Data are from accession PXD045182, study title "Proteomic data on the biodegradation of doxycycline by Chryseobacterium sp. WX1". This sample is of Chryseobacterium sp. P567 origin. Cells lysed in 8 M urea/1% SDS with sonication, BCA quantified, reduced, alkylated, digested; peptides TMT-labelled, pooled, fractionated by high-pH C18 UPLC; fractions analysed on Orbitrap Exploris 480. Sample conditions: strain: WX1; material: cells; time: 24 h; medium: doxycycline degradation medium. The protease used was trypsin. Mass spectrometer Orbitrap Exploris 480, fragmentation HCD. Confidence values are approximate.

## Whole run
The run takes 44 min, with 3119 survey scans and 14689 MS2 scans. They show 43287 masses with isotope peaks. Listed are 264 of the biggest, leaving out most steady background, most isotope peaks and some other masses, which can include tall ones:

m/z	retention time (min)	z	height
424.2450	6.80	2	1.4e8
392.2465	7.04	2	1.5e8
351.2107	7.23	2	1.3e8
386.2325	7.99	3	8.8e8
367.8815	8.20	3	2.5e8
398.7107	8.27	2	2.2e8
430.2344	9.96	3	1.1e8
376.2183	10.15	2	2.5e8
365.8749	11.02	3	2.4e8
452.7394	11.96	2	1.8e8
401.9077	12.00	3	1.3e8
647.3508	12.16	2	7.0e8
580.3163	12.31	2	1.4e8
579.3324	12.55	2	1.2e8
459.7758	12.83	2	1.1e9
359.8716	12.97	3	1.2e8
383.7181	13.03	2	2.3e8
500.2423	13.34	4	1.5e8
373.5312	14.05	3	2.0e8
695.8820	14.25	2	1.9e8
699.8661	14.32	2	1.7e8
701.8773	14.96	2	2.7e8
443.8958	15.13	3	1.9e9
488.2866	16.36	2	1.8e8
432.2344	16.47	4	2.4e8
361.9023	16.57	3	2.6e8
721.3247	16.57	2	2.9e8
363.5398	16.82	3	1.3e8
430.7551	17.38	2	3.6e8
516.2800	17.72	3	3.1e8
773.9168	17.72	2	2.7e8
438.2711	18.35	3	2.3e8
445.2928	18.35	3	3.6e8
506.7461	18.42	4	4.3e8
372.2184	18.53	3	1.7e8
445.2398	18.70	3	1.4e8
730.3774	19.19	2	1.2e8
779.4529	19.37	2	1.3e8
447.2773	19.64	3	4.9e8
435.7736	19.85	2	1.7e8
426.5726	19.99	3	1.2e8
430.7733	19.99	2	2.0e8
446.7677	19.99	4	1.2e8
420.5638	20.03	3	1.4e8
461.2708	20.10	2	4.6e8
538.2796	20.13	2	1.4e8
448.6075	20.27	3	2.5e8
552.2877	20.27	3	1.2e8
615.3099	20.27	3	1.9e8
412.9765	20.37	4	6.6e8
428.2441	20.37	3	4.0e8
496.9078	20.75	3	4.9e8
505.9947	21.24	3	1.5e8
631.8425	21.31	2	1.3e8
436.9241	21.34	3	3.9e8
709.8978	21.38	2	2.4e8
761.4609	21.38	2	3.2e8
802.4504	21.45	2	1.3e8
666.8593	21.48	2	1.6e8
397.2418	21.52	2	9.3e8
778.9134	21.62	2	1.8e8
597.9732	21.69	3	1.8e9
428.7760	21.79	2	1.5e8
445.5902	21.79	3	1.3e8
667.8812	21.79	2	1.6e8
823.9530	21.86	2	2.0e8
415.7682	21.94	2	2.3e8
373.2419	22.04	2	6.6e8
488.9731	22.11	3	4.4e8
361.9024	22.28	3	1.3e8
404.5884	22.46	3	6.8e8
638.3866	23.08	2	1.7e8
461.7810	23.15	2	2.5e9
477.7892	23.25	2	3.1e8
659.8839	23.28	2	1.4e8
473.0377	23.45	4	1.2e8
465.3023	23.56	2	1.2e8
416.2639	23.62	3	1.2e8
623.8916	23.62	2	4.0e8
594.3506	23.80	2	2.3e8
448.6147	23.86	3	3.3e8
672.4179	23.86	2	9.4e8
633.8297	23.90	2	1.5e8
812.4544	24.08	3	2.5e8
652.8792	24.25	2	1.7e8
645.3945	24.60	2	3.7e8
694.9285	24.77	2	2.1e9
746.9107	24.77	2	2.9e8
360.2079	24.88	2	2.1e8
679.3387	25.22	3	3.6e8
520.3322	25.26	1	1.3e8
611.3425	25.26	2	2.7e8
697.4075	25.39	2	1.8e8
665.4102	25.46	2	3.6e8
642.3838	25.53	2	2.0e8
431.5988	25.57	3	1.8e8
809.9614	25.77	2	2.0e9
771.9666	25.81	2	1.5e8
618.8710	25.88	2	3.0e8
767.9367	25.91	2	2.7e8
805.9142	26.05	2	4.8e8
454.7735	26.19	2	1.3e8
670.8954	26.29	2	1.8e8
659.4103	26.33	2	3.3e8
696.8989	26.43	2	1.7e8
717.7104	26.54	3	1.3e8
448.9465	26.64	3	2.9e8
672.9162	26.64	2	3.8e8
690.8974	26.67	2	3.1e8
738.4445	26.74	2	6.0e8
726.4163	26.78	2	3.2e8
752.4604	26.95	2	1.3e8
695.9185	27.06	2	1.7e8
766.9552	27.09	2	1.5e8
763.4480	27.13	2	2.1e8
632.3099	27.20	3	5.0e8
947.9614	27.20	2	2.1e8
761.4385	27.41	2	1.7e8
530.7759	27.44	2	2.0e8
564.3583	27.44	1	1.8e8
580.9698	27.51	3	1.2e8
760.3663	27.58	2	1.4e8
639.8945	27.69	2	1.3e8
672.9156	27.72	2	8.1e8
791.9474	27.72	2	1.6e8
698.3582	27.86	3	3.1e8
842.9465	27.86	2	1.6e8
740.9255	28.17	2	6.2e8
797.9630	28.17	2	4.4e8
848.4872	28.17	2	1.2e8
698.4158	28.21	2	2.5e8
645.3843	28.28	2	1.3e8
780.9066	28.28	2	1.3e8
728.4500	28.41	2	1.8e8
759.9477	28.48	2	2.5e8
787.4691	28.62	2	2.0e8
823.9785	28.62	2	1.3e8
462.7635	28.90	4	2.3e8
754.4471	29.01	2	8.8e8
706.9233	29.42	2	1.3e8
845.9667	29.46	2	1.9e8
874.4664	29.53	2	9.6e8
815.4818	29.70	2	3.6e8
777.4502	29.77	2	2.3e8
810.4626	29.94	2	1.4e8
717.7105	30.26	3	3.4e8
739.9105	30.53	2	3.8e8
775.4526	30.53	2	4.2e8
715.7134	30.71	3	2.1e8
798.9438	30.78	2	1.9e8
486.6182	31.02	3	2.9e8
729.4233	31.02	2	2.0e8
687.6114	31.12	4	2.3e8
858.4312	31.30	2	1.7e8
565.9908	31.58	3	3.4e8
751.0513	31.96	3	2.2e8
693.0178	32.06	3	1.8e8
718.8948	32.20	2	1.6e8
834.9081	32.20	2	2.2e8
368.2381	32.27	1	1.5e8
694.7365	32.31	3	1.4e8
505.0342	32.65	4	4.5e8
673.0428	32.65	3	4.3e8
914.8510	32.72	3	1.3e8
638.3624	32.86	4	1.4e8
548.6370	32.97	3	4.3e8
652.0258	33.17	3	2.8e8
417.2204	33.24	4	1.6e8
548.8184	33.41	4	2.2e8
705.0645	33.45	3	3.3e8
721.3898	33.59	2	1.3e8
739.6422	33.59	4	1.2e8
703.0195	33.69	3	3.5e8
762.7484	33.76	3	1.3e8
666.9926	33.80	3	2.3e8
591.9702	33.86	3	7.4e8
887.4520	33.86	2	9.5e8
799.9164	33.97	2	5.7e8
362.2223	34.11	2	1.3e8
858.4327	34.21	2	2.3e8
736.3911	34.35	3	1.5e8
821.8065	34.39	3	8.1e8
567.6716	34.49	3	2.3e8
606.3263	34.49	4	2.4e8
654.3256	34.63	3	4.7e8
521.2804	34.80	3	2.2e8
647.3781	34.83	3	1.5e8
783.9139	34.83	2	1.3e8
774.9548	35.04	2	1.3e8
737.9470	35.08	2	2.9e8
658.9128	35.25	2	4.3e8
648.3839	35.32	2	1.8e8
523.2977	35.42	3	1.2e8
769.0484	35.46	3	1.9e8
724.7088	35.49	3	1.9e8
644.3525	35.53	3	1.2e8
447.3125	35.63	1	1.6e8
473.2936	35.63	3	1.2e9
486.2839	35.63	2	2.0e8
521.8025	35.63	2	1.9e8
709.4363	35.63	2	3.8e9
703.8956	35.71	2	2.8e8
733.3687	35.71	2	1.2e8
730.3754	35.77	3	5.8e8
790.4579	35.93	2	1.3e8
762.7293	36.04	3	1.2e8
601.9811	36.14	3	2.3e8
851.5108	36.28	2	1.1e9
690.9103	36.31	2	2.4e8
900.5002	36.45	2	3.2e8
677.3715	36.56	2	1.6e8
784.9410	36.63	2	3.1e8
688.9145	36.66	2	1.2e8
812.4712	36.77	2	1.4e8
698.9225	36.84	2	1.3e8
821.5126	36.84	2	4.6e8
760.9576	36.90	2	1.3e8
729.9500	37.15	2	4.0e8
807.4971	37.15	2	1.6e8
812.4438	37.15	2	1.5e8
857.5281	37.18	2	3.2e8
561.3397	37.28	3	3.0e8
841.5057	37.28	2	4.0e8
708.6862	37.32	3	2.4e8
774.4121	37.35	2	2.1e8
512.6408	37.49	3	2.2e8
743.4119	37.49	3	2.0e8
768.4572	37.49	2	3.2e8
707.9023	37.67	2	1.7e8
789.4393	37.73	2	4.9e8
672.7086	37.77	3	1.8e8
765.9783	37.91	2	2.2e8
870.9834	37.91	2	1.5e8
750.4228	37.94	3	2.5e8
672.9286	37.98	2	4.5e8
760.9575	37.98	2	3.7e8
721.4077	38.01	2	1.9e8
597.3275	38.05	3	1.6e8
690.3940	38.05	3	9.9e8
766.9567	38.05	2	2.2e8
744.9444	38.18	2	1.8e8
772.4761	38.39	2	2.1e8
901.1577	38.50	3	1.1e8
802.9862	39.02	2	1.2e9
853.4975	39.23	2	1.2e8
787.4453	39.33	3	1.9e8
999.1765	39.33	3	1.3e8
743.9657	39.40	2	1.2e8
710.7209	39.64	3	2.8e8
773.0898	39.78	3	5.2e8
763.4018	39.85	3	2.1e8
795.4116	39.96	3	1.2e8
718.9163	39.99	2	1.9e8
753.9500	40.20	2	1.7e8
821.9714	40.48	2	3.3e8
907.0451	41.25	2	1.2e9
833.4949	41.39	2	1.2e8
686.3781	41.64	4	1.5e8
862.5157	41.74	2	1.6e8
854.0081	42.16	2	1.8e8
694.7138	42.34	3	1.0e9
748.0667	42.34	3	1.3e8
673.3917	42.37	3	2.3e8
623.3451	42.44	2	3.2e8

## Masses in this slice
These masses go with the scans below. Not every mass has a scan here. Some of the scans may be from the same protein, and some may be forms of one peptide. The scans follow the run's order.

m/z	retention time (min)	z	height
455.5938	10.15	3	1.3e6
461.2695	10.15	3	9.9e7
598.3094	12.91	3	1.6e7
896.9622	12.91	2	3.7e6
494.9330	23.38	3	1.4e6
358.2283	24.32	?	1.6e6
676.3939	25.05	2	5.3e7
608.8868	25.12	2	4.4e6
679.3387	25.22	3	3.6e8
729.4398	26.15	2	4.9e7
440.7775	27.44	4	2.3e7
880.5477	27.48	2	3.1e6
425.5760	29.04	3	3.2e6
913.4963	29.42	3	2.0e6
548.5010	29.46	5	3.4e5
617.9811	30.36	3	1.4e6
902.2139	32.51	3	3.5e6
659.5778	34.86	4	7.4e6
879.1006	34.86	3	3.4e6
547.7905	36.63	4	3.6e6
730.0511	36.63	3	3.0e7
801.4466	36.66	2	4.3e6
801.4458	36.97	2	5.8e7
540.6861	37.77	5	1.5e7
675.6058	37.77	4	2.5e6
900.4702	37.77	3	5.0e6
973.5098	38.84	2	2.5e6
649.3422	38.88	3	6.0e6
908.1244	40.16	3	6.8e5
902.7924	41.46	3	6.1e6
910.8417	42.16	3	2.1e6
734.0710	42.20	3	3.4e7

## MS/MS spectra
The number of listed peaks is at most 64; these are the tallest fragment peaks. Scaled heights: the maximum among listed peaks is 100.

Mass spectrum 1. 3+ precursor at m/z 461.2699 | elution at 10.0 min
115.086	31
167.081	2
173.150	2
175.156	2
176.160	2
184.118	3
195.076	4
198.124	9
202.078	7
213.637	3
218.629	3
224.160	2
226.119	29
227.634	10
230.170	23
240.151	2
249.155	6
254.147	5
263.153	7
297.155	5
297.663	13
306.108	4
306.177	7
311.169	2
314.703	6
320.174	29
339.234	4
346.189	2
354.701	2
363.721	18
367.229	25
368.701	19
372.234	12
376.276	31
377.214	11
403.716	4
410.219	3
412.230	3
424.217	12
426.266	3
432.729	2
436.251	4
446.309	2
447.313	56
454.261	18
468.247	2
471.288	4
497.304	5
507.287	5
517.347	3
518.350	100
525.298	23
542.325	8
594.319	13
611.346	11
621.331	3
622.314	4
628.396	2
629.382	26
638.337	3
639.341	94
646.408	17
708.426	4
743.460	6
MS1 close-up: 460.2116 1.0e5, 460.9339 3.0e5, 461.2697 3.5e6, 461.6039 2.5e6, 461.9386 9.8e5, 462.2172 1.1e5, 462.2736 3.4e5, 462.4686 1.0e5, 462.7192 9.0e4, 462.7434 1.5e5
Peptide: [TMT6plex]-HSANPQAAK[TMT6plex] 0.99
Interpreted peaks:
184.118 b1(2+)
198.124 int(PQ-CO)
218.629 b2-H2O(2+)
224.160 y2(2+)
226.119 int(PQ)
227.634 b2(2+)
230.170 intact tag
254.147 b3-H2O(2+)
263.153 b3(2+)
297.155 int(PQA)
311.169 b4-H2O(2+)
320.174 b4(2+)
339.234 a1
363.721 y5-NH3(2+)
367.229 b1
368.701 b5(2+)
372.234 y5(2+)
376.276 y1
424.217 b6-NH3(2+)
426.266 a2
432.729 b6(2+)
436.251 b2-H2O
447.313 y2
454.261 b2
468.247 b7(2+)
497.304 a3
507.287 b3-H2O
518.350 y3
525.298 b3
611.346 a4
621.331 b4-H2O
622.314 b4-NH3
628.396 y4-H2O
629.382 y4-NH3
639.341 b4
646.408 y4
743.460 y5

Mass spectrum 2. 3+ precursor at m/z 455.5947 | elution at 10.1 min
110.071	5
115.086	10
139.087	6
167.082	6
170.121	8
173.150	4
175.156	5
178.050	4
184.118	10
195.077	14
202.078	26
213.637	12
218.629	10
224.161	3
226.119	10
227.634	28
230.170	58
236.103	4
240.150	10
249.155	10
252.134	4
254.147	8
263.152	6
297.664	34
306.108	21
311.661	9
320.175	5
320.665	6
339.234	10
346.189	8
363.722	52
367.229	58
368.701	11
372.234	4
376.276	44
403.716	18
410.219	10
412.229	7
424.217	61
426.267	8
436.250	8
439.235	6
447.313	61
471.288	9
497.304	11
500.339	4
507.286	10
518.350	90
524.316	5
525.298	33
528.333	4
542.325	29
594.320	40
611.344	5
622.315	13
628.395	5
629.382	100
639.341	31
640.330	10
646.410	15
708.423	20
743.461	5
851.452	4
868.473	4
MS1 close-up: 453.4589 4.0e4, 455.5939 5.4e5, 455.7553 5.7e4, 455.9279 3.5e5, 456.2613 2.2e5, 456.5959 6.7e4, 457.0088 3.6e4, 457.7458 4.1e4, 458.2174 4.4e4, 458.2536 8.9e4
Compared with scan 1, the neutral mass is about 17.03 Da lighter. Recurring here: scan 1's b3(2+), y1, y2, y2(2+), y3, y4, y5 and y5(2+). Shifted by that mass, divided by the ion's charge: scan 1's b4 to 622.315, b4(2+) to 311.661, b6(2+) to 424.217.
Peptide: [TMT6plex]-HSAN[Ammonia-loss]PQAAK[TMT6plex] 0.70
Interpreted peaks:
110.071 immonium H
167.082 int(N[Ammonia-loss]P-CO)
184.118 b1(2+)
195.077 int(N[Ammonia-loss]P)
218.629 b2-H2O(2+)
224.161 y2(2+)
226.119 int(PQ)
227.634 b2(2+)
230.170 intact tag
254.147 b3-H2O(2+)
263.152 b3(2+)
311.661 b4(2+)
339.234 a1
363.722 y5-NH3(2+)
367.229 b1
372.234 y5(2+)
376.276 y1
412.229 y6-NH3(2+)
424.217 b6(2+)
426.267 a2
436.250 b2-H2O
447.313 y2
497.304 a3
500.339 y3-H2O
507.286 b3-H2O
518.350 y3
525.298 b3
594.320 a4
622.315 b4
628.395 y4-H2O
629.382 y4-NH3
646.410 y4
743.461 y5

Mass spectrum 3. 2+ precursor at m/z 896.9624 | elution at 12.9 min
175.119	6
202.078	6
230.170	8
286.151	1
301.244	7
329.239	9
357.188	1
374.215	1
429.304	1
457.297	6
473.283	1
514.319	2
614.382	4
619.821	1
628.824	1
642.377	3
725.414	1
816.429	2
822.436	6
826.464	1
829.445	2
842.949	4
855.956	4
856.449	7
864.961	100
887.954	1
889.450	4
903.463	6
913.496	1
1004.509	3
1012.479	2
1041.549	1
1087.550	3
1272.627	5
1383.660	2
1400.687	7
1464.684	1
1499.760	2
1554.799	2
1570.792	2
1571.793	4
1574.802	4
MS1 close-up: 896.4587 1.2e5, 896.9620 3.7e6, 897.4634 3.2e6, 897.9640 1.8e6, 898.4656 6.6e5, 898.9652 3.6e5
Peptide: [TMT6plex]-VQGQM[Oxidation]TSGANTVAQR 0.99
Interpreted peaks:
175.119 y1
230.170 intact tag
286.151 y2-NH3
301.244 a1
329.239 b1
357.188 y3-NH3
374.215 y3
429.304 a2
457.297 b2
473.283 y4
514.319 b3
614.382 a4
642.377 b4
725.414 b5-CH4SO
816.429 y8
826.464 b6-CH4SO
864.961 parent-CH4SO(2+)
887.954 parent-H2O(2+)
903.463 y9
913.496 b7-CH4SO
1004.509 y10
1041.549 b9-CH4SO
1087.550 y11-CH4SO
1272.627 y13-CH4SO
1400.687 y14-CH4SO
1464.684 y14
1554.799 b14-CH4SO

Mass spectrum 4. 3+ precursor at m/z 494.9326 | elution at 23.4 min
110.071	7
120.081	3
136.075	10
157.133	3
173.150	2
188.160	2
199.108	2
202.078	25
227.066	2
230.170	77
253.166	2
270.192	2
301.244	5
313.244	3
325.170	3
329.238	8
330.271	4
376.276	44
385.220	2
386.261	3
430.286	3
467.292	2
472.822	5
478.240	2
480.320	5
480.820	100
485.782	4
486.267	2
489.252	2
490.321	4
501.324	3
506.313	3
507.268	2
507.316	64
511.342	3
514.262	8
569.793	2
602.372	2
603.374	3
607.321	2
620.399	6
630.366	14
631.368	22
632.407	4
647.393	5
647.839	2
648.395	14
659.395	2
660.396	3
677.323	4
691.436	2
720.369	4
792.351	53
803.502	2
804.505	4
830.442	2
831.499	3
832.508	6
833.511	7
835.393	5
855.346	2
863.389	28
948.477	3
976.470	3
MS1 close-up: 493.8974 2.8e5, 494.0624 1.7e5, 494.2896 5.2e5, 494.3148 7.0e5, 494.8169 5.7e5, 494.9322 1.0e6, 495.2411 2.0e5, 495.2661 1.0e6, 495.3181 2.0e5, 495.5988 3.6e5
Peptide: IRDEYDAIMK[TMT6plex] 0.99
Interpreted peaks:
136.075 immonium Y
230.170 intact tag
253.166 b2-NH3
270.192 b2
376.276 y1
385.220 b3
486.267 a4
489.252 parent-NH3(3+)
507.316 y2
514.262 b4
603.374 y3-NH3
620.399 y3
677.323 b5
691.436 y4
792.351 b6
835.393 a7
863.389 b7
948.477 a8
976.470 b8

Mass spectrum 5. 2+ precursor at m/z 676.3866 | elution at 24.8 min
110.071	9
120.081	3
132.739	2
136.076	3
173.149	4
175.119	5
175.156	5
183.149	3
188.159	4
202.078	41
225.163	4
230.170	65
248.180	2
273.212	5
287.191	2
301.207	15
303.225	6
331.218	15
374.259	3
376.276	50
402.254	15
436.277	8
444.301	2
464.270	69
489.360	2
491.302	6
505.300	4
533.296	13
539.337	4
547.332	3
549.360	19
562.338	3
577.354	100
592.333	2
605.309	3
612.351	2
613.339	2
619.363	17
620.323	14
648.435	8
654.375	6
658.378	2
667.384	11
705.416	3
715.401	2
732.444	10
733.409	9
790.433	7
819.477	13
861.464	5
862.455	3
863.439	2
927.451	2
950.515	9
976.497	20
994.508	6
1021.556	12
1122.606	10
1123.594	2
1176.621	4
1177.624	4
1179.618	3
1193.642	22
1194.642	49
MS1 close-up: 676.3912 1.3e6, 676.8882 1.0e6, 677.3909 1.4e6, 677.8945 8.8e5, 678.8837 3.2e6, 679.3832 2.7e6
Peptide: [TMT6plex]-TAMSLGADK[TMT6plex] 0.99
Interpreted peaks:
230.170 intact tag
303.225 a1
331.218 b1
374.259 a2
376.276 y1
402.254 b2
491.302 y2
505.300 a3
533.296 b3
562.338 y3
592.333 a4
619.363 y4
620.323 b4
667.384 parent-H2O(2+)
705.416 a5
715.401 b5-H2O
732.444 y5
733.409 b5
790.433 b6
819.477 y6
861.464 b7
950.515 y7
976.497 b8
1021.556 y8

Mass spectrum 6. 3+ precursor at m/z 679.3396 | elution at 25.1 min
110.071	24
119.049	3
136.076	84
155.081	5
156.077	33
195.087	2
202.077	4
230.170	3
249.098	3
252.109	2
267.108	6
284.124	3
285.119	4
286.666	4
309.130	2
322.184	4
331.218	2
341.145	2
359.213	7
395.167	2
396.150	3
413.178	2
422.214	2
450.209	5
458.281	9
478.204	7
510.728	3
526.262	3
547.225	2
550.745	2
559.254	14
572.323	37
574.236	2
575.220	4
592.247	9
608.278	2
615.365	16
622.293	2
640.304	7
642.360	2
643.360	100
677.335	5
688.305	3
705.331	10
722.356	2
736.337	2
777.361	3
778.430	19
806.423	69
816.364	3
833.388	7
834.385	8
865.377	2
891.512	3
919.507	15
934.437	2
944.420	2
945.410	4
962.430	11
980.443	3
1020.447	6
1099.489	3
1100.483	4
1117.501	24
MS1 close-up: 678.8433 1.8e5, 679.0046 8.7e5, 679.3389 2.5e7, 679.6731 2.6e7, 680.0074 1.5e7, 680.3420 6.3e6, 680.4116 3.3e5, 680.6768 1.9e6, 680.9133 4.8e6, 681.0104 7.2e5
Peptide: [TMT6plex]-EVNAYIPGEGHNLQEH 0.99
Interpreted peaks:
110.071 immonium H
136.076 immonium Y
155.081 int(PG)
156.077 y1
195.087 int(GH)
230.170 intact tag
252.109 int(HN)
267.108 y2-H2O
284.124 int(PGE)
285.119 y2
309.130 int(GHN)
331.218 a1
341.145 int(PGEG)
359.213 b1
395.167 y3-H2O
396.150 y3-NH3
413.178 y3
422.214 int(GHNL)
458.281 b2
478.204 int(PGEGH)
510.728 y9(2+)
526.262 y4
550.745 y10-NH3(2+)
559.254 y10(2+)
572.323 b3
592.247 int(PGEGHN)
615.365 a4
622.293 y5-H2O
640.304 y5
643.360 b4
777.361 y6
778.430 a5
806.423 b5
834.385 y7
891.512 a6
919.507 b6
945.410 y8-H2O
1020.447 y9
1099.489 y10-H2O
1100.483 y10-NH3
1117.501 y10

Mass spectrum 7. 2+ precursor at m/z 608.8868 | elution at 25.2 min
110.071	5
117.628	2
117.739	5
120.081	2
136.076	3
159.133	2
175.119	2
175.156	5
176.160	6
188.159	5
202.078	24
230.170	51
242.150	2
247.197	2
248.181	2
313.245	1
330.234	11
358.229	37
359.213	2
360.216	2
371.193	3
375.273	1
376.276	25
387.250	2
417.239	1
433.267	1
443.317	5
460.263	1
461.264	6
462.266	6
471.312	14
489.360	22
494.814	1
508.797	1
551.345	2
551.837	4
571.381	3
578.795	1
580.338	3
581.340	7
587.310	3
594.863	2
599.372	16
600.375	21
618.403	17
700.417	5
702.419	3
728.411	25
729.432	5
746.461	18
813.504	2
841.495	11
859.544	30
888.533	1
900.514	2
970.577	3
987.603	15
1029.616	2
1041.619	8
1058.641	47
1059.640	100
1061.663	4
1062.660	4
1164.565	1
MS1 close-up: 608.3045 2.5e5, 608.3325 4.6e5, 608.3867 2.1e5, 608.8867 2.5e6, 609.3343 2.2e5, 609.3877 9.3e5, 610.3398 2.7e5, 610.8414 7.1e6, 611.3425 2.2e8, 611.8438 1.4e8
Peptide: [TMT6plex]-AGIQEIK[TMT6plex] 0.60
Interpreted peaks:
230.170 intact tag
242.150 int(IQ)
330.234 a2
358.229 b2
371.193 int(IQE)
376.276 y1
443.317 a3
471.312 b3
489.360 y2
571.381 a4
599.372 b4
600.375 parent-NH3(2+)
618.403 y3
700.417 a5
728.411 b5
729.432 y4-NH3
746.461 y4
813.504 a6
841.495 b6
859.544 y5

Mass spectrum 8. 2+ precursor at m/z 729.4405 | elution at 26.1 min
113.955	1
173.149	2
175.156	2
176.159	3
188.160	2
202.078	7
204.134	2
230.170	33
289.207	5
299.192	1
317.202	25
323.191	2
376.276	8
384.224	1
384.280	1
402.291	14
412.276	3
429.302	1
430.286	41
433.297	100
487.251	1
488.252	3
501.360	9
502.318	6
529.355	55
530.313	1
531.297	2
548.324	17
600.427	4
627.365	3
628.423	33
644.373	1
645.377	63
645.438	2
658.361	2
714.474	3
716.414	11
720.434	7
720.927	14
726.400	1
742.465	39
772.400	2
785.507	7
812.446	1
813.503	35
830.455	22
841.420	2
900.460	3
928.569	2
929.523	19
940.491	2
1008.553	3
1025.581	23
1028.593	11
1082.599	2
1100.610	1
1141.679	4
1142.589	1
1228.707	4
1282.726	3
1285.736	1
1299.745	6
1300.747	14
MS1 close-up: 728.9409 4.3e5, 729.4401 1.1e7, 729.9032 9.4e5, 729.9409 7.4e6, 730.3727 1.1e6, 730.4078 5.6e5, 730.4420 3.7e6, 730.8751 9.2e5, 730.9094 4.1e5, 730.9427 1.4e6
Peptide: [TMT6plex]-SIVVNAPN[Deamidated]GK[TMT6plex] 0.99
Interpreted peaks:
230.170 intact tag
289.207 a1
317.202 b1
376.276 y1
384.224 int(VVNA)
402.291 a2
412.276 b2-H2O
430.286 b2
433.297 y2
501.360 a3
529.355 b3
530.313 y3-H2O
531.297 y3-NH3
548.324 y3
600.427 a4
627.365 y4-H2O
628.423 b4
645.377 y4
714.474 a5
716.414 y5
720.434 parent-H2O(2+)
720.927 parent-NH3(2+)
742.465 b5
785.507 a6
813.503 b6
830.455 y6
929.523 y7
1008.553 b8-NH3
1025.581 b8
1028.593 y8
1082.599 b9
1141.679 y9

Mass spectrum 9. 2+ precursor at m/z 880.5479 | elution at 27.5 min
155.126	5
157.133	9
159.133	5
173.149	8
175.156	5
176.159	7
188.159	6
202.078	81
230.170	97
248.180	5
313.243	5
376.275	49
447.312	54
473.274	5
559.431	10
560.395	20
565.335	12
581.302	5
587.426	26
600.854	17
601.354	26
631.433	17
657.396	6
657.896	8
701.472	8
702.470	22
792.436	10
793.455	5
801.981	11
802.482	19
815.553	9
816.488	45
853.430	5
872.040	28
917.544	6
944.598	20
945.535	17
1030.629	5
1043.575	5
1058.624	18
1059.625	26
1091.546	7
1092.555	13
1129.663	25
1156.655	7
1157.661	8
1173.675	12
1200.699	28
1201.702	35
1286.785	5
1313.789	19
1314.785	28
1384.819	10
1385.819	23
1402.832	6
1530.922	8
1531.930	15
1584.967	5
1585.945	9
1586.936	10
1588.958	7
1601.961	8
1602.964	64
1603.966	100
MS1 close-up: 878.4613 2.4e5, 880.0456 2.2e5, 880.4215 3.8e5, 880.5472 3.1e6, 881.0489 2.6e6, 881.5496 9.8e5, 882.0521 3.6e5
Peptide: [TMT6plex]-K[TMT6plex]NDEIAAIAK[TMT6plex] 0.99
Interpreted peaks:
230.170 intact tag
376.275 y1
447.312 y2
559.431 a1
560.395 y3
565.335 b6(2+)
587.426 b1
600.854 b7(2+)
631.433 y4
657.396 b8(2+)
657.896 b8(2+) iso1
701.472 b2
702.470 y5
815.553 y6
872.040 parent-NH3(2+)
917.544 a4
944.598 y7
945.535 b4
1030.629 a5
1058.624 b5
1059.625 y8
1129.663 b6
1173.675 y9
1200.699 b7
1201.702 b7 iso1
1313.789 b8
1314.785 b8 iso1
1384.819 b9

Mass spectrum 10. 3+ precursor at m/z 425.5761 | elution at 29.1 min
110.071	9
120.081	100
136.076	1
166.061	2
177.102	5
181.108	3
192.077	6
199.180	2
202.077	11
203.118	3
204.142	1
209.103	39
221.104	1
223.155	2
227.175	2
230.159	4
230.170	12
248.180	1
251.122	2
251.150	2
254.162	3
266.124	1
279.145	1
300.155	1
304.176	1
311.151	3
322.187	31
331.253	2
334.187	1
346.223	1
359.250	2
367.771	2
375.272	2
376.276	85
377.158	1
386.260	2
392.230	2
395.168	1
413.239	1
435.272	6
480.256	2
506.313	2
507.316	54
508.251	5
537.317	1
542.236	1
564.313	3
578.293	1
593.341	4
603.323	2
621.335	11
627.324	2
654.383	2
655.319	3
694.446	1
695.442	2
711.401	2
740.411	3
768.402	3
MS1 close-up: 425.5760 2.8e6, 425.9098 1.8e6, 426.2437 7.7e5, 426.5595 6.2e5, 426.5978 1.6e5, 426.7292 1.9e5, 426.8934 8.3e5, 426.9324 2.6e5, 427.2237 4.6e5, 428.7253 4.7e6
Peptide: AHILEGFMK[TMT6plex] 0.99
Interpreted peaks:
110.071 immonium H
120.081 immonium F
181.108 a2
199.180 int(IL-CO)
209.103 b2
223.155 int(HI-CO)
227.175 int(IL)
230.170 intact tag
251.150 int(HI)
254.162 y2(2+)
300.155 int(LEG)
304.176 b3-H2O
322.187 b3
359.250 y1-NH3
376.276 y1
413.239 int(ILEG)
435.272 b4
507.316 y2
564.313 b5
593.341 y8-H2O(2+)
603.323 b6-H2O
621.335 b6
654.383 y3
711.401 y4
740.411 a7
768.402 b7

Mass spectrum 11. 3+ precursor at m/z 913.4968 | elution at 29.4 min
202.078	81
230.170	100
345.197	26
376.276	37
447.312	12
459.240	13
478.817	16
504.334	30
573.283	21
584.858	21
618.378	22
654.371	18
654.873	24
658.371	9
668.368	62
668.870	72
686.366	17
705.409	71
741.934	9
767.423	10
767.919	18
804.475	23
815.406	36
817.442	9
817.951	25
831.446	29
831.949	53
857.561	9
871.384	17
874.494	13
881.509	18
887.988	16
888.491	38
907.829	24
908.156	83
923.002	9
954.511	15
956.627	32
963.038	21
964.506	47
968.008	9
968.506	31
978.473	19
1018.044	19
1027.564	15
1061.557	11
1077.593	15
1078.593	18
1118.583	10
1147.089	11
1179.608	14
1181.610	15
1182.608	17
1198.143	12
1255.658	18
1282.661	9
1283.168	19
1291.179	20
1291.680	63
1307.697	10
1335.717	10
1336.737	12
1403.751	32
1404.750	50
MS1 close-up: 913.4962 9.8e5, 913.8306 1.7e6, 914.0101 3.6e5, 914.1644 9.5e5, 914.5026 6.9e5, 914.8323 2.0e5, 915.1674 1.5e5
Peptide: [TMT6plex]-DNNLEYK[TMT6plex]PTQIC[Carbamidomethyl]VSNGAK[TMT6plex] 0.99
Interpreted peaks:
230.170 intact tag
345.197 b1
376.276 y1
447.312 y2
459.240 b2
504.334 y3
573.283 b3
618.378 y4
658.371 a4
668.368 b7(2+)
668.870 b7(2+) iso1
686.366 b4
705.409 y5
767.423 b9(2+)
767.919 b9(2+) iso1
804.475 y6
815.406 b5
831.446 b10(2+)
831.949 b10(2+) iso1
887.988 b11(2+)
964.506 y7
968.008 b12(2+)
978.473 b6
1077.593 y8
1078.593 y8 iso1
1403.751 y11
1404.750 y11 iso1

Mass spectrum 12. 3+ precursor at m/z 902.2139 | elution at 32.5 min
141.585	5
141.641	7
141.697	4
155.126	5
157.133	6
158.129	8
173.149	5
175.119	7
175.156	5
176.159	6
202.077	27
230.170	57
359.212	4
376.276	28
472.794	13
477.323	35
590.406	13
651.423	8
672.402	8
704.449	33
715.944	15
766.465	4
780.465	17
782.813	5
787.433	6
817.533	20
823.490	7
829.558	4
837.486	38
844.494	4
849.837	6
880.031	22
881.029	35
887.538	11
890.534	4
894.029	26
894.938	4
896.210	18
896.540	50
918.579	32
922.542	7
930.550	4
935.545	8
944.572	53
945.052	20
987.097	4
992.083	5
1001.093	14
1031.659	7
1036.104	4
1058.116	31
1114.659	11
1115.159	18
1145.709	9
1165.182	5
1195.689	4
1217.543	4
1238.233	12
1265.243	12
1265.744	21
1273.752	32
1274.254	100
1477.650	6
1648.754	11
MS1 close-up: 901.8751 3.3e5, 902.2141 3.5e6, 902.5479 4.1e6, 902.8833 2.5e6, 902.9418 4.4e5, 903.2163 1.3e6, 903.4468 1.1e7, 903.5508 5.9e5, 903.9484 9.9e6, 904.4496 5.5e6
Peptide: [TMT6plex]-EK[TMT6plex]LDK[TMT6plex]EENITLNITK[TMT6plex] 0.99
Interpreted peaks:
230.170 intact tag
359.212 b1
376.276 y1
472.794 b4(2+)
477.323 y2
590.406 y3
651.423 b5(2+)
704.449 y4
715.944 b6(2+)
780.465 b7(2+)
782.813 y14(3+)
817.533 y5
829.558 b3
837.486 b8(2+)
881.029 y11(2+)
894.029 b9(2+)
896.210 parent-H2O(3+)
896.540 parent-NH3(3+)
918.579 y6
935.545 b10-H2O(2+)
944.572 b4
992.083 b11-H2O(2+)
1001.093 b11(2+)
1031.659 y7
1058.116 b12(2+)
1114.659 b13(2+)
1115.159 b13(2+) iso1
1145.709 y8
1165.182 b14(2+)

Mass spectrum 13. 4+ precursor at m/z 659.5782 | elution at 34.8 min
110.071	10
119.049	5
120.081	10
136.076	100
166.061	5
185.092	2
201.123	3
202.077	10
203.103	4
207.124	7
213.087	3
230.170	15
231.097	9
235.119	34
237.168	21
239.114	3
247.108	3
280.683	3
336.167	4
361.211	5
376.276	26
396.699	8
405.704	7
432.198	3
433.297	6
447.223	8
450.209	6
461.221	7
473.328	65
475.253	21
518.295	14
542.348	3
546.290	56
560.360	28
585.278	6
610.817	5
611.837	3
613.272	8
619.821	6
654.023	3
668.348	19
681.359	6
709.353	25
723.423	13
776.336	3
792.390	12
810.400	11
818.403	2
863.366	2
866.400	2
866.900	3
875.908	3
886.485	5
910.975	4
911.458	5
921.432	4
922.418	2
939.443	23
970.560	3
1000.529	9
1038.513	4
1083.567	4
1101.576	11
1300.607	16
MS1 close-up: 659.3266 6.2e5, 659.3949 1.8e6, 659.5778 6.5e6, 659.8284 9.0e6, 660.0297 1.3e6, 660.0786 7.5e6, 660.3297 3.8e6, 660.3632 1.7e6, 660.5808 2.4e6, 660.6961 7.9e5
Peptide: [TMT6plex]-MNAYTEVFDPHTNYYSPK[TMT6plex] 0.99
Interpreted peaks:
110.071 immonium H
120.081 immonium F
136.076 immonium Y
185.092 int(SP)
203.103 int(TE-CO)
207.124 int(PH-CO)
213.087 int(DP)
230.170 intact tag
231.097 int(TE)
235.119 int(PH)
237.168 y2(2+)
239.114 int(HT)
280.683 y3(2+)
336.167 int(PHT)
361.211 b1
376.276 y1
450.209 int(PHTN)
473.328 y2
475.253 b2
518.295 a3
542.348 y3-H2O
546.290 b3
560.360 y3
610.817 y8-H2O(2+)
613.272 int(PHTNY)
619.821 y8(2+)
668.348 y9(2+)
681.359 a4
709.353 b4
723.423 y4
776.336 int(PHTNYY)
792.390 b5-H2O
810.400 b5
866.400 b13-H2O(2+)
866.900 b13-NH3(2+)
886.485 y5
921.432 b6-H2O
922.418 b6-NH3
939.443 b6
1000.529 y6
1038.513 b7
1083.567 y7-H2O
1101.576 y7
1300.607 b9

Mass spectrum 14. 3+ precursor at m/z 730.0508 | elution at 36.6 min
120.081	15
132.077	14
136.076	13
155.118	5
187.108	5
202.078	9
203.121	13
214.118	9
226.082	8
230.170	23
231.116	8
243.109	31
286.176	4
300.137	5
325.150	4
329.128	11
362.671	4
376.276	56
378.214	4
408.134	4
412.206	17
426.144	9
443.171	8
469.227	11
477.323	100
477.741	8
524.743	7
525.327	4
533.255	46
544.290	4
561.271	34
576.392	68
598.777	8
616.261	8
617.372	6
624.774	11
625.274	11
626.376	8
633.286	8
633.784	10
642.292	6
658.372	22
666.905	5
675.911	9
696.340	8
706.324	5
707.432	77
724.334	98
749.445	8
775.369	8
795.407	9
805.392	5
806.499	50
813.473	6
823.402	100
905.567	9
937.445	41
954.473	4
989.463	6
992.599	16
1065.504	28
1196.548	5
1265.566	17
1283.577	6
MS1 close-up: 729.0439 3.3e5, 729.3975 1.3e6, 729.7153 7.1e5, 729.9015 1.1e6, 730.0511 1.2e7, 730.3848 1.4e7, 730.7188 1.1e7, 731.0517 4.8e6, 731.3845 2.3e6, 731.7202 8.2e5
Peptide: [TMT6plex]-DSEYVNQMSVVMVTK[TMT6plex] 0.99
Interpreted peaks:
136.076 immonium Y
187.108 int(SV)
203.121 int(VM-CO)
214.118 int(VN)
230.170 intact tag
231.116 int(VM)
243.109 int(NQ)
286.176 int(SVV)
376.276 y1
477.323 y2
561.271 b3
576.392 y3
696.340 a4
706.324 b4-H2O
707.432 y4
724.334 b4
795.407 a5
805.392 b5-H2O
806.499 y5
823.402 b5
905.567 y6
937.445 b6
992.599 y7
1065.504 b7
1196.548 b8
1265.566 b9-H2O
1283.577 b9

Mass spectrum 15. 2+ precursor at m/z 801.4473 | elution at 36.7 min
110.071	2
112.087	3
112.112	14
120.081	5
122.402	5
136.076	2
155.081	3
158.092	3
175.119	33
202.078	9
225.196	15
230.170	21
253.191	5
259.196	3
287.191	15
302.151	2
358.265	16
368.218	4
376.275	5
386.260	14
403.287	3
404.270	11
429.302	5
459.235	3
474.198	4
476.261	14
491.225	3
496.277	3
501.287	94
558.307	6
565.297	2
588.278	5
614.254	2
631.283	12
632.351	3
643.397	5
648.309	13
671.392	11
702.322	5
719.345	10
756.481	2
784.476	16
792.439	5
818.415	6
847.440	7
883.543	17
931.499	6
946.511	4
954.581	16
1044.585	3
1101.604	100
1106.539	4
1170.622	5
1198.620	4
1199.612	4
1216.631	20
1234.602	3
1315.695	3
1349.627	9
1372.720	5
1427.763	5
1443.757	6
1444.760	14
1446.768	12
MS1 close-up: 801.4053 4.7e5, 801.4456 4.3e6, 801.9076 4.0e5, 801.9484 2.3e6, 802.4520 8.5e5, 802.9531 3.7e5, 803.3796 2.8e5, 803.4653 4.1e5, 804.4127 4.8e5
Peptide: [TMT6plex]-GVN[Deamidated]GILVAPGFGDR 0.99
Interpreted peaks:
112.087 immonium R-NH3
120.081 immonium F
155.081 int(PG)
158.092 y1-NH3
175.119 y1
230.170 intact tag
259.196 a1
287.191 b1
302.151 int(PGF)
358.265 a2
386.260 b2
474.198 int(PGFGD)
501.287 b3
558.307 b4
631.283 y6-NH3
643.397 a5
648.309 y6
671.392 b5
702.322 y7-NH3
719.345 y7
756.481 a6
784.476 b6
792.439 parent-H2O(2+)
818.415 y8
883.543 b7
931.499 y9
954.581 b8
1044.585 y10
1101.604 y11
1198.620 y12-H2O
1199.612 y12-NH3
1216.631 y12
1315.695 y13
1427.763 b13

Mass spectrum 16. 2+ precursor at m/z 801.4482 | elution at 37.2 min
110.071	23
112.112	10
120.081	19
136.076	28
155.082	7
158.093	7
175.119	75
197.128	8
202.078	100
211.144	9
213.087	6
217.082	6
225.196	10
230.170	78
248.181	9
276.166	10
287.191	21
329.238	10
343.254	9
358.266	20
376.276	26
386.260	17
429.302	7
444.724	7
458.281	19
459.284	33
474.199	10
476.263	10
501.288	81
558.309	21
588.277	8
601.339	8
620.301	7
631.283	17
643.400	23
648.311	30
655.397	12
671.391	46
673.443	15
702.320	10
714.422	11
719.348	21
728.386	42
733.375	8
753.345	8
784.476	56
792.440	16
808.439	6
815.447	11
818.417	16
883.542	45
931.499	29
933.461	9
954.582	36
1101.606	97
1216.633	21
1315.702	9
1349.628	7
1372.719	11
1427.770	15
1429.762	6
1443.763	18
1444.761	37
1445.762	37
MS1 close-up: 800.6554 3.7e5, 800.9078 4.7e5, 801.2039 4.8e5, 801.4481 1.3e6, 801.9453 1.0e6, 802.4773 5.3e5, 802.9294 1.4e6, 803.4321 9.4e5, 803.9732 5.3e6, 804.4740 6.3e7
Same precursor as scan 15. Shared peaks include scan 15's y1, y6, y7, y8, y9, y11, y12 and y13.
Peptide: [TMT6plex]-GVN[Deamidated]GILVAPGFGDR 0.99
Interpreted peaks:
120.081 immonium F
155.082 int(PG)
158.093 y1-NH3
175.119 y1
230.170 intact tag
287.191 b1
358.266 a2
386.260 b2
474.199 int(PGFGD)
501.288 b3
558.309 b4
631.283 y6-NH3
643.400 a5
648.311 y6
671.391 b5
702.320 y7-NH3
719.348 y7
784.476 b6
792.440 parent-H2O(2+)
818.417 y8
883.542 b7
931.499 y9
954.582 b8
1101.606 y11
1216.633 y12
1315.702 y13
1427.770 b13

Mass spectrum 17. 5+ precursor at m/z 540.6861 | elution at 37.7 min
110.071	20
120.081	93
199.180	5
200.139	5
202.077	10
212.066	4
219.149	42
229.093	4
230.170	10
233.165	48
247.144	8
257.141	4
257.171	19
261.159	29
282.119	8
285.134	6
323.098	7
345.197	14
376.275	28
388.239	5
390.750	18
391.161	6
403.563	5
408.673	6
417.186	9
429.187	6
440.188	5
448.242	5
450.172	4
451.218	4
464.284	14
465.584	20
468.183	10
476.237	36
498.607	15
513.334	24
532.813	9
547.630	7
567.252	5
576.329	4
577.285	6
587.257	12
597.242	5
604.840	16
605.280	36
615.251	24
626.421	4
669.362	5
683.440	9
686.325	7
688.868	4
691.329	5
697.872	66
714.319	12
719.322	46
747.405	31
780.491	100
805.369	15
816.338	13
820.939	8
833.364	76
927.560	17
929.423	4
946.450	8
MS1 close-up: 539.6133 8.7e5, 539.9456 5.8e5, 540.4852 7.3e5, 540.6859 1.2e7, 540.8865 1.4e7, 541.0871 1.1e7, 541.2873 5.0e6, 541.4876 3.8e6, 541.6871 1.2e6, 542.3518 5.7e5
Peptide: [TMT6plex]-DMENNILFVGEGSHFPGLHK[TMT6plex] 0.99
Interpreted peaks:
110.071 immonium H
120.081 immonium F
219.149 int(FV-CO)
229.093 int(NN)
230.170 intact tag
233.165 int(LF-CO)
247.144 int(FV)
257.141 int(HF-CO)
257.171 y2(2+)
261.159 int(LF)
282.119 int(GSH)
285.134 int(HF)
345.197 b1
376.275 y1
390.750 y5(2+)
403.563 y9(3+)
429.187 int(GSHF)
448.242 a2
464.284 y6(2+)
465.584 y11(3+)
476.237 b2
498.607 y12(3+)
513.334 y2
532.813 y7(2+)
547.630 y13(3+)
576.329 y8(2+)
577.285 a3
604.840 y9(2+)
605.280 b3
626.421 y3
669.362 y10(2+)
683.440 y4
688.868 y11-H2O(2+)
691.329 a4
697.872 y11(2+)
719.322 b4
747.405 y12(2+)
780.491 y5
805.369 a5
816.338 b5-NH3
820.939 y13(2+)
833.364 b5
927.560 y6
929.423 b6-NH3
946.450 b6

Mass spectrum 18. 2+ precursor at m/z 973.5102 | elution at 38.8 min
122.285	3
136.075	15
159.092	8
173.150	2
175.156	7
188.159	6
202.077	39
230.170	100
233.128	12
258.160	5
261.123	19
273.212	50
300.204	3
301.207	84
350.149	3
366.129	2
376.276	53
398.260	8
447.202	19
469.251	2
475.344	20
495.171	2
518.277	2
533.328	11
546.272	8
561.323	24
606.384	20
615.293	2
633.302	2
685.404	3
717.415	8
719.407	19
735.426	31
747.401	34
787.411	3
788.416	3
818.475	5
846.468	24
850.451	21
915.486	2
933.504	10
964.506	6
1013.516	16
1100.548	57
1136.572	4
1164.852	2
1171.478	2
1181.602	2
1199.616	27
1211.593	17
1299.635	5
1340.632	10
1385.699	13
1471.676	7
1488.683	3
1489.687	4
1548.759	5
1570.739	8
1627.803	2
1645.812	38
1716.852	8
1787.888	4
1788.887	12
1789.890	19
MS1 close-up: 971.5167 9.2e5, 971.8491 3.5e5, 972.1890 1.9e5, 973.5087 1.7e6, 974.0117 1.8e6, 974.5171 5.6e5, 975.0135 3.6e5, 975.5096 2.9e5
Peptide: [TMT6plex]-APYWVSYDEMVK[TMT6plex] 0.99
Interpreted peaks:
136.075 immonium Y
159.092 immonium W
230.170 intact tag
233.128 int(PY-CO)
261.123 int(PY)
273.212 a1
301.207 b1
350.149 int(YW)
366.129 int(SYD)
376.276 y1
398.260 b2
447.202 int(PYW)
475.344 y2
495.171 int(SYDE)
533.328 a3
546.272 int(PYWV)
561.323 b3
606.384 y3
633.302 int(PYWVS)
717.415 y4-H2O
719.407 a4
735.426 y4
747.401 b4
818.475 a5
846.468 b5
850.451 y5
915.486 b6-H2O
933.504 b6
964.506 parent-H2O(2+)
1013.516 y6
1100.548 y7
1181.602 y8-H2O
1199.616 y8
1211.593 b8
1340.632 b9
1385.699 y9
1471.676 b10
1548.759 y10
1570.739 b11
1627.803 y11-H2O
1645.812 y11

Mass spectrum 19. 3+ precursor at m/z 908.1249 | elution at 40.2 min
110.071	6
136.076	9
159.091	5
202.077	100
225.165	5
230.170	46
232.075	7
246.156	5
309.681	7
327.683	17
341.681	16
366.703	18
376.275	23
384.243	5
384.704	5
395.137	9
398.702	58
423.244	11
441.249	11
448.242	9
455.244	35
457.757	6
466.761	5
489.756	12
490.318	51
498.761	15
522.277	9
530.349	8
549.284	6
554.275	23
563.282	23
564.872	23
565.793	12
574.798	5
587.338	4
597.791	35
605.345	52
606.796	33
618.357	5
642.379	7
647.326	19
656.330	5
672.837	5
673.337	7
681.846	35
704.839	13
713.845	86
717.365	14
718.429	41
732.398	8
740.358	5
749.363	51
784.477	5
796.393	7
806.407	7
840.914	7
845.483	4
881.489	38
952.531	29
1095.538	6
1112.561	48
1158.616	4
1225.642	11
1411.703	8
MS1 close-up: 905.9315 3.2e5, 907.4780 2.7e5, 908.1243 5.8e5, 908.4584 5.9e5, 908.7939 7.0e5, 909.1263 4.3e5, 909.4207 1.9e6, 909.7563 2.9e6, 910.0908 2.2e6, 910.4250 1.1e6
Peptide: [TMT6plex]-M[Oxidation]APHNLSESVDAIC[Carbamidomethyl]AYIDNK[TMT6plex] 0.99
Interpreted peaks:
110.071 immonium H
136.076 immonium Y
230.170 intact tag
232.075 int(C[Carbamidomethyl]A)
341.681 b4(2+)
376.275 y1
384.243 b2-CH4SO
395.137 int(C[Carbamidomethyl]AY)
398.702 b5(2+)
441.249 y5(2+)
448.242 b2
455.244 b6(2+)
489.756 b7-H2O(2+)
490.318 y2
498.761 b7(2+)
554.275 b8-H2O(2+)
563.282 b8(2+)
587.338 y3-H2O
597.791 b9-H2O(2+)
605.345 y3
606.796 b9(2+)
618.357 b4-CH4SO
647.326 b10-H2O(2+)
656.330 b10(2+)
704.839 b11-H2O(2+)
713.845 b11(2+)
718.429 y4
732.398 b5-CH4SO
740.358 b12-H2O(2+)
749.363 b12(2+)
796.393 b5
845.483 b6-CH4SO
881.489 y5
952.531 y6
1095.538 y7-NH3
1112.561 y7
1225.642 y8
1411.703 y10

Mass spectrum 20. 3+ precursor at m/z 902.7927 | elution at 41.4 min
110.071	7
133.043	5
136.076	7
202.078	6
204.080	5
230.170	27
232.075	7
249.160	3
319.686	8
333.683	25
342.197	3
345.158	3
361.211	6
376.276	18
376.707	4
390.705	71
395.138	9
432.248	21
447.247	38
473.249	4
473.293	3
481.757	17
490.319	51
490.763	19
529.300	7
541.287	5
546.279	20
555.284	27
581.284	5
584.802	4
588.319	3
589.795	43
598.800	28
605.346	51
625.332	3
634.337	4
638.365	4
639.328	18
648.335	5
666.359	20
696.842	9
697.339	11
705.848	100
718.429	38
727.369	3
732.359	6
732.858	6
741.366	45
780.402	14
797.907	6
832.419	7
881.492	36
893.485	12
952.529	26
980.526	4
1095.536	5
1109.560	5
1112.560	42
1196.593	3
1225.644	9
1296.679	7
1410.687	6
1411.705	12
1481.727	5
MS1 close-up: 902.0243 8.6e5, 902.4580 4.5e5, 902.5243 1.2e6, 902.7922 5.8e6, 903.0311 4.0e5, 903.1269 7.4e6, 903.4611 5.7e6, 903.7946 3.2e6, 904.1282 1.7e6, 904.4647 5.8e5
Compared with scan 19, the neutral mass is about 16.00 Da lighter. Shared peaks include scan 19's y2, y3, y4, y5, y6, y7, y8 and y10. Shifted by that mass, divided by the ion's charge: that scan's b2 to 432.248, b4(2+) to 333.683, b5 to 780.402, b5(2+) to 390.705, b6(2+) to 447.247.
Peptide: [TMT6plex]-MAPHNLSESVDAIC[Carbamidomethyl]AYIDNK[TMT6plex] 0.99
Interpreted peaks:
110.071 immonium H
133.043 immonium C(cam)
136.076 immonium Y
204.080 int(C[Carbamidomethyl]A-CO)
230.170 intact tag
232.075 int(C[Carbamidomethyl]A)
333.683 b4(2+)
345.158 int(AIC[Carbamidomethyl])
361.211 b1
376.276 y1
390.705 b5(2+)
395.138 int(C[Carbamidomethyl]AY)
432.248 b2
447.247 b6(2+)
473.293 y2-NH3
481.757 b7-H2O(2+)
490.319 y2
490.763 b7(2+)
529.300 b3
546.279 b8-H2O(2+)
555.284 b8(2+)
588.319 y3-NH3
589.795 b9-H2O(2+)
598.800 b9(2+)
605.346 y3
638.365 a4
639.328 b10-H2O(2+)
648.335 b10(2+)
666.359 b4
696.842 b11-H2O(2+)
697.339 b11-NH3(2+)
705.848 b11(2+)
718.429 y4
732.359 b12-H2O(2+)
732.858 b12-NH3(2+)
741.366 b12(2+)
780.402 b5
797.907 b13(2+)
881.492 y5
893.485 b6
952.529 y6
980.526 b7
1095.536 y7-NH3
1109.560 b8
1112.560 y7
1196.593 b9
1225.644 y8
1296.679 y9
1410.687 b11
1411.705 y10
1481.727 b12

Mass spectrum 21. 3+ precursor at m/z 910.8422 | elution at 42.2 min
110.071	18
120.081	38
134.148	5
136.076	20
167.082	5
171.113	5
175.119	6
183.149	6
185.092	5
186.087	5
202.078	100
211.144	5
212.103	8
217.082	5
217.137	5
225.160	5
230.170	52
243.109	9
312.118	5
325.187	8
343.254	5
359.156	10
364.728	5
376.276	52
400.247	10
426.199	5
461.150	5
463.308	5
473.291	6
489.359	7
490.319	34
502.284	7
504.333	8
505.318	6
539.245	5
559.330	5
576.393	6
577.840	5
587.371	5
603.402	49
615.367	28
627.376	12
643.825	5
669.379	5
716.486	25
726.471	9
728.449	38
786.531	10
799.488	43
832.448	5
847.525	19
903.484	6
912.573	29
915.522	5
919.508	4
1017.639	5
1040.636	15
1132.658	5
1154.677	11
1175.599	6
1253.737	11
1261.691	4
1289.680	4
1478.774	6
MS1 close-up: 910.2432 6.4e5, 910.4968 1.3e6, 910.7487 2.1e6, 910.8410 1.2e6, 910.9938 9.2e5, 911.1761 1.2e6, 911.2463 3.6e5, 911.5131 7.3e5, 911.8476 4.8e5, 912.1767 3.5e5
Peptide: [TMT6plex]-TGNLIAIQNVTDEDGLMIINK[TMT6plex] 0.99
Interpreted peaks:
171.113 int(GL)
217.082 int(TD)
230.170 intact tag
243.109 int(QN)
376.276 y1
461.150 int(TDED)
473.291 y2-NH3
490.319 y2
502.284 b3
587.371 a4
603.402 y3
615.367 b4
716.486 y4
728.449 b5
799.488 b6
847.525 y5
912.573 b7
1017.639 y7
1040.636 b8
1132.658 y8
1154.677 b9
1253.737 b10
1261.691 y9

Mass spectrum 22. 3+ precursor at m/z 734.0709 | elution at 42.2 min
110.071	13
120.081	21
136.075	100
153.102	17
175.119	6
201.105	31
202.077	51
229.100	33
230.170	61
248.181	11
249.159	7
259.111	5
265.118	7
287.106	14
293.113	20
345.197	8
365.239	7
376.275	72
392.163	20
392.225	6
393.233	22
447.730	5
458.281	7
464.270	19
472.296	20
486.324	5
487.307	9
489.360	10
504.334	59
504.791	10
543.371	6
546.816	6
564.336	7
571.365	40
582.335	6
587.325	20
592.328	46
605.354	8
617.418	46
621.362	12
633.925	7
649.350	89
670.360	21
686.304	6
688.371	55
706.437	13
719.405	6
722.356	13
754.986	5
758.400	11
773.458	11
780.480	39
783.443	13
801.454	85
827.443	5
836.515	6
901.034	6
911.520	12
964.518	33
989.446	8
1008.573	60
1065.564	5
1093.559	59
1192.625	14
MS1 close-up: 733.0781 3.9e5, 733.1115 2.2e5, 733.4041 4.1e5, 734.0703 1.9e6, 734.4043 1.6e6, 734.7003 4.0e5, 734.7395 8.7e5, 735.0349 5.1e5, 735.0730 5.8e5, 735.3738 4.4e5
Peptide: [TMT6plex]-DLETIYEVPMYLQK[TMT6plex] 0.99
Interpreted peaks:
136.075 immonium Y
201.105 int(PM-CO)
229.100 int(PM)
230.170 intact tag
265.118 int(YE-CO)
293.113 int(YE)
345.197 b1
376.275 y1
392.163 int(PMY)
458.281 b2
486.324 y2-H2O
487.307 y2-NH3
504.334 y2
504.791 y6(2+)
587.325 b3
617.418 y3
670.360 b4-H2O
688.371 b4
773.458 a5
780.480 y4
783.443 b5-H2O
801.454 b5
911.520 y5
964.518 b6
1008.573 y6
1065.564 a7
1093.559 b7
1192.625 b8

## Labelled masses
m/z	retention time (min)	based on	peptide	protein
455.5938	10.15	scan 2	[TMT6plex]-HSAN[Ammonia-loss]PQAAK[TMT6plex] (uncertain)	gyrA, if the peptide is right
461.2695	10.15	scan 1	[TMT6plex]-HSANPQAAK[TMT6plex]	gyrA
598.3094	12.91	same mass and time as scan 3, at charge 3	[TMT6plex]-VQGQM[Oxidation]TSGANTVAQR	Aminotransferase (A0A411DT94)
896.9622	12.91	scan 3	[TMT6plex]-VQGQM[Oxidation]TSGANTVAQR	Aminotransferase (A0A411DT94)
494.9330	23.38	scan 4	IRDEYDAIMK[TMT6plex]	gyrA
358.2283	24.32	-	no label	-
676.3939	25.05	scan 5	[TMT6plex]-TAMSLGADK[TMT6plex]	mnmA
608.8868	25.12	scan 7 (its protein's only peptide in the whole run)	[TMT6plex]-AGIQEIK[TMT6plex] (uncertain)	Phenylacetate--CoA ligase family protein (A0A411DP07), if the peptide is right (rests on one peptide)
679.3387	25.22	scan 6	[TMT6plex]-EVNAYIPGEGHNLQEH	rpsL
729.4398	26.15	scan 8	[TMT6plex]-SIVVNAPN[Deamidated]GK[TMT6plex]	Tail-specific protease (A0A411DS04)
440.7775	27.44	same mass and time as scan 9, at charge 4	[TMT6plex]-K[TMT6plex]NDEIAAIAK[TMT6plex]	gyrA
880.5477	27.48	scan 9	[TMT6plex]-K[TMT6plex]NDEIAAIAK[TMT6plex]	gyrA
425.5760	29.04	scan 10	AHILEGFMK[TMT6plex]	gyrA
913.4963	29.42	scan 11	[TMT6plex]-DNNLEYK[TMT6plex]PTQIC[Carbamidomethyl]VSNGAK[TMT6plex]	a variant or close relative of Aminotransferase (A0A411DT94)
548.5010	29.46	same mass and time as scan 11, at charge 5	[TMT6plex]-DNNLEYK[TMT6plex]PTQIC[Carbamidomethyl]VSNGAK[TMT6plex]	a variant or close relative of Aminotransferase (A0A411DT94)
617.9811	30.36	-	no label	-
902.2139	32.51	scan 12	[TMT6plex]-EK[TMT6plex]LDK[TMT6plex]EENITLNITK[TMT6plex]	Tail-specific protease (A0A411DS04)
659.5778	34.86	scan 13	[TMT6plex]-MNAYTEVFDPHTNYYSPK[TMT6plex]	Tail-specific protease (A0A411DS04)
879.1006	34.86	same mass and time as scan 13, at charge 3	[TMT6plex]-MNAYTEVFDPHTNYYSPK[TMT6plex]	Tail-specific protease (A0A411DS04)
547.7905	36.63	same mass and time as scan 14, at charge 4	[TMT6plex]-DSEYVNQMSVVMVTK[TMT6plex]	gyrA
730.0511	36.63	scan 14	[TMT6plex]-DSEYVNQMSVVMVTK[TMT6plex]	gyrA
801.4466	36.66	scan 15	[TMT6plex]-GVN[Deamidated]GILVAPGFGDR	pyrG
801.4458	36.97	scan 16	[TMT6plex]-GVN[Deamidated]GILVAPGFGDR	pyrG
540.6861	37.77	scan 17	[TMT6plex]-DMENNILFVGEGSHFPGLHK[TMT6plex]	mnmA
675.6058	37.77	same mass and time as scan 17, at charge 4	[TMT6plex]-DMENNILFVGEGSHFPGLHK[TMT6plex]	mnmA
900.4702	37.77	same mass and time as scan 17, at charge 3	[TMT6plex]-DMENNILFVGEGSHFPGLHK[TMT6plex]	mnmA
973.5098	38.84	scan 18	[TMT6plex]-APYWVSYDEMVK[TMT6plex]	Aminotransferase (A0A411DT94)
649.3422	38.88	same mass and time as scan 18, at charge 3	[TMT6plex]-APYWVSYDEMVK[TMT6plex]	Aminotransferase (A0A411DT94)
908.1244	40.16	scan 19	[TMT6plex]-M[Oxidation]APHNLSESVDAIC[Carbamidomethyl]AYIDNK[TMT6plex]	gyrA
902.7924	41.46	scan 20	[TMT6plex]-MAPHNLSESVDAIC[Carbamidomethyl]AYIDNK[TMT6plex]	gyrA
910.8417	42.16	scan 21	[TMT6plex]-TGNLIAIQNVTDEDGLMIINK[TMT6plex]	gyrA
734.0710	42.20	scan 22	[TMT6plex]-DLETIYEVPMYLQK[TMT6plex]	pyrG

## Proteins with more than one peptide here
- Scans 1, 4, 9, 10, 14, 19, 20 and 21: 7 peptides of DNA gyrase subunit A (gyrA, A0A411DIH4, Chryseobacterium indologenes). These scans cover residues 182-201, 375-383, 400-408, 441-450, 609-623, 754-774 and 803-812 of its 864 residues. Scan 2 may belong here too.
- Scans 3, 11 and 18: 3 peptides of Aminotransferase (EU348_21320, A0A411DT94, Chryseobacterium indologenes) or of its close relatives.
- Scans 5 and 17: 2 peptides of tRNA-specific 2-thiouridylase MnmA (mnmA, A0A411DS23, Chryseobacterium indologenes). These scans cover residues 111-119 and 295-314 of its 395 residues.
- Scans 8, 12 and 13: 3 peptides of Tail-specific protease (EU348_19075, A0A411DS04, Chryseobacterium indologenes). These scans cover residues 238-255, 369-378 and 621-635 of its 709 residues.
- Scans 15, 16 and 22: 2 peptides of CTP synthase (pyrG, A0A1Z3W4R2, Chryseobacterium indologenes). These scans cover residues 244-257 and 349-362 of its 535 residues.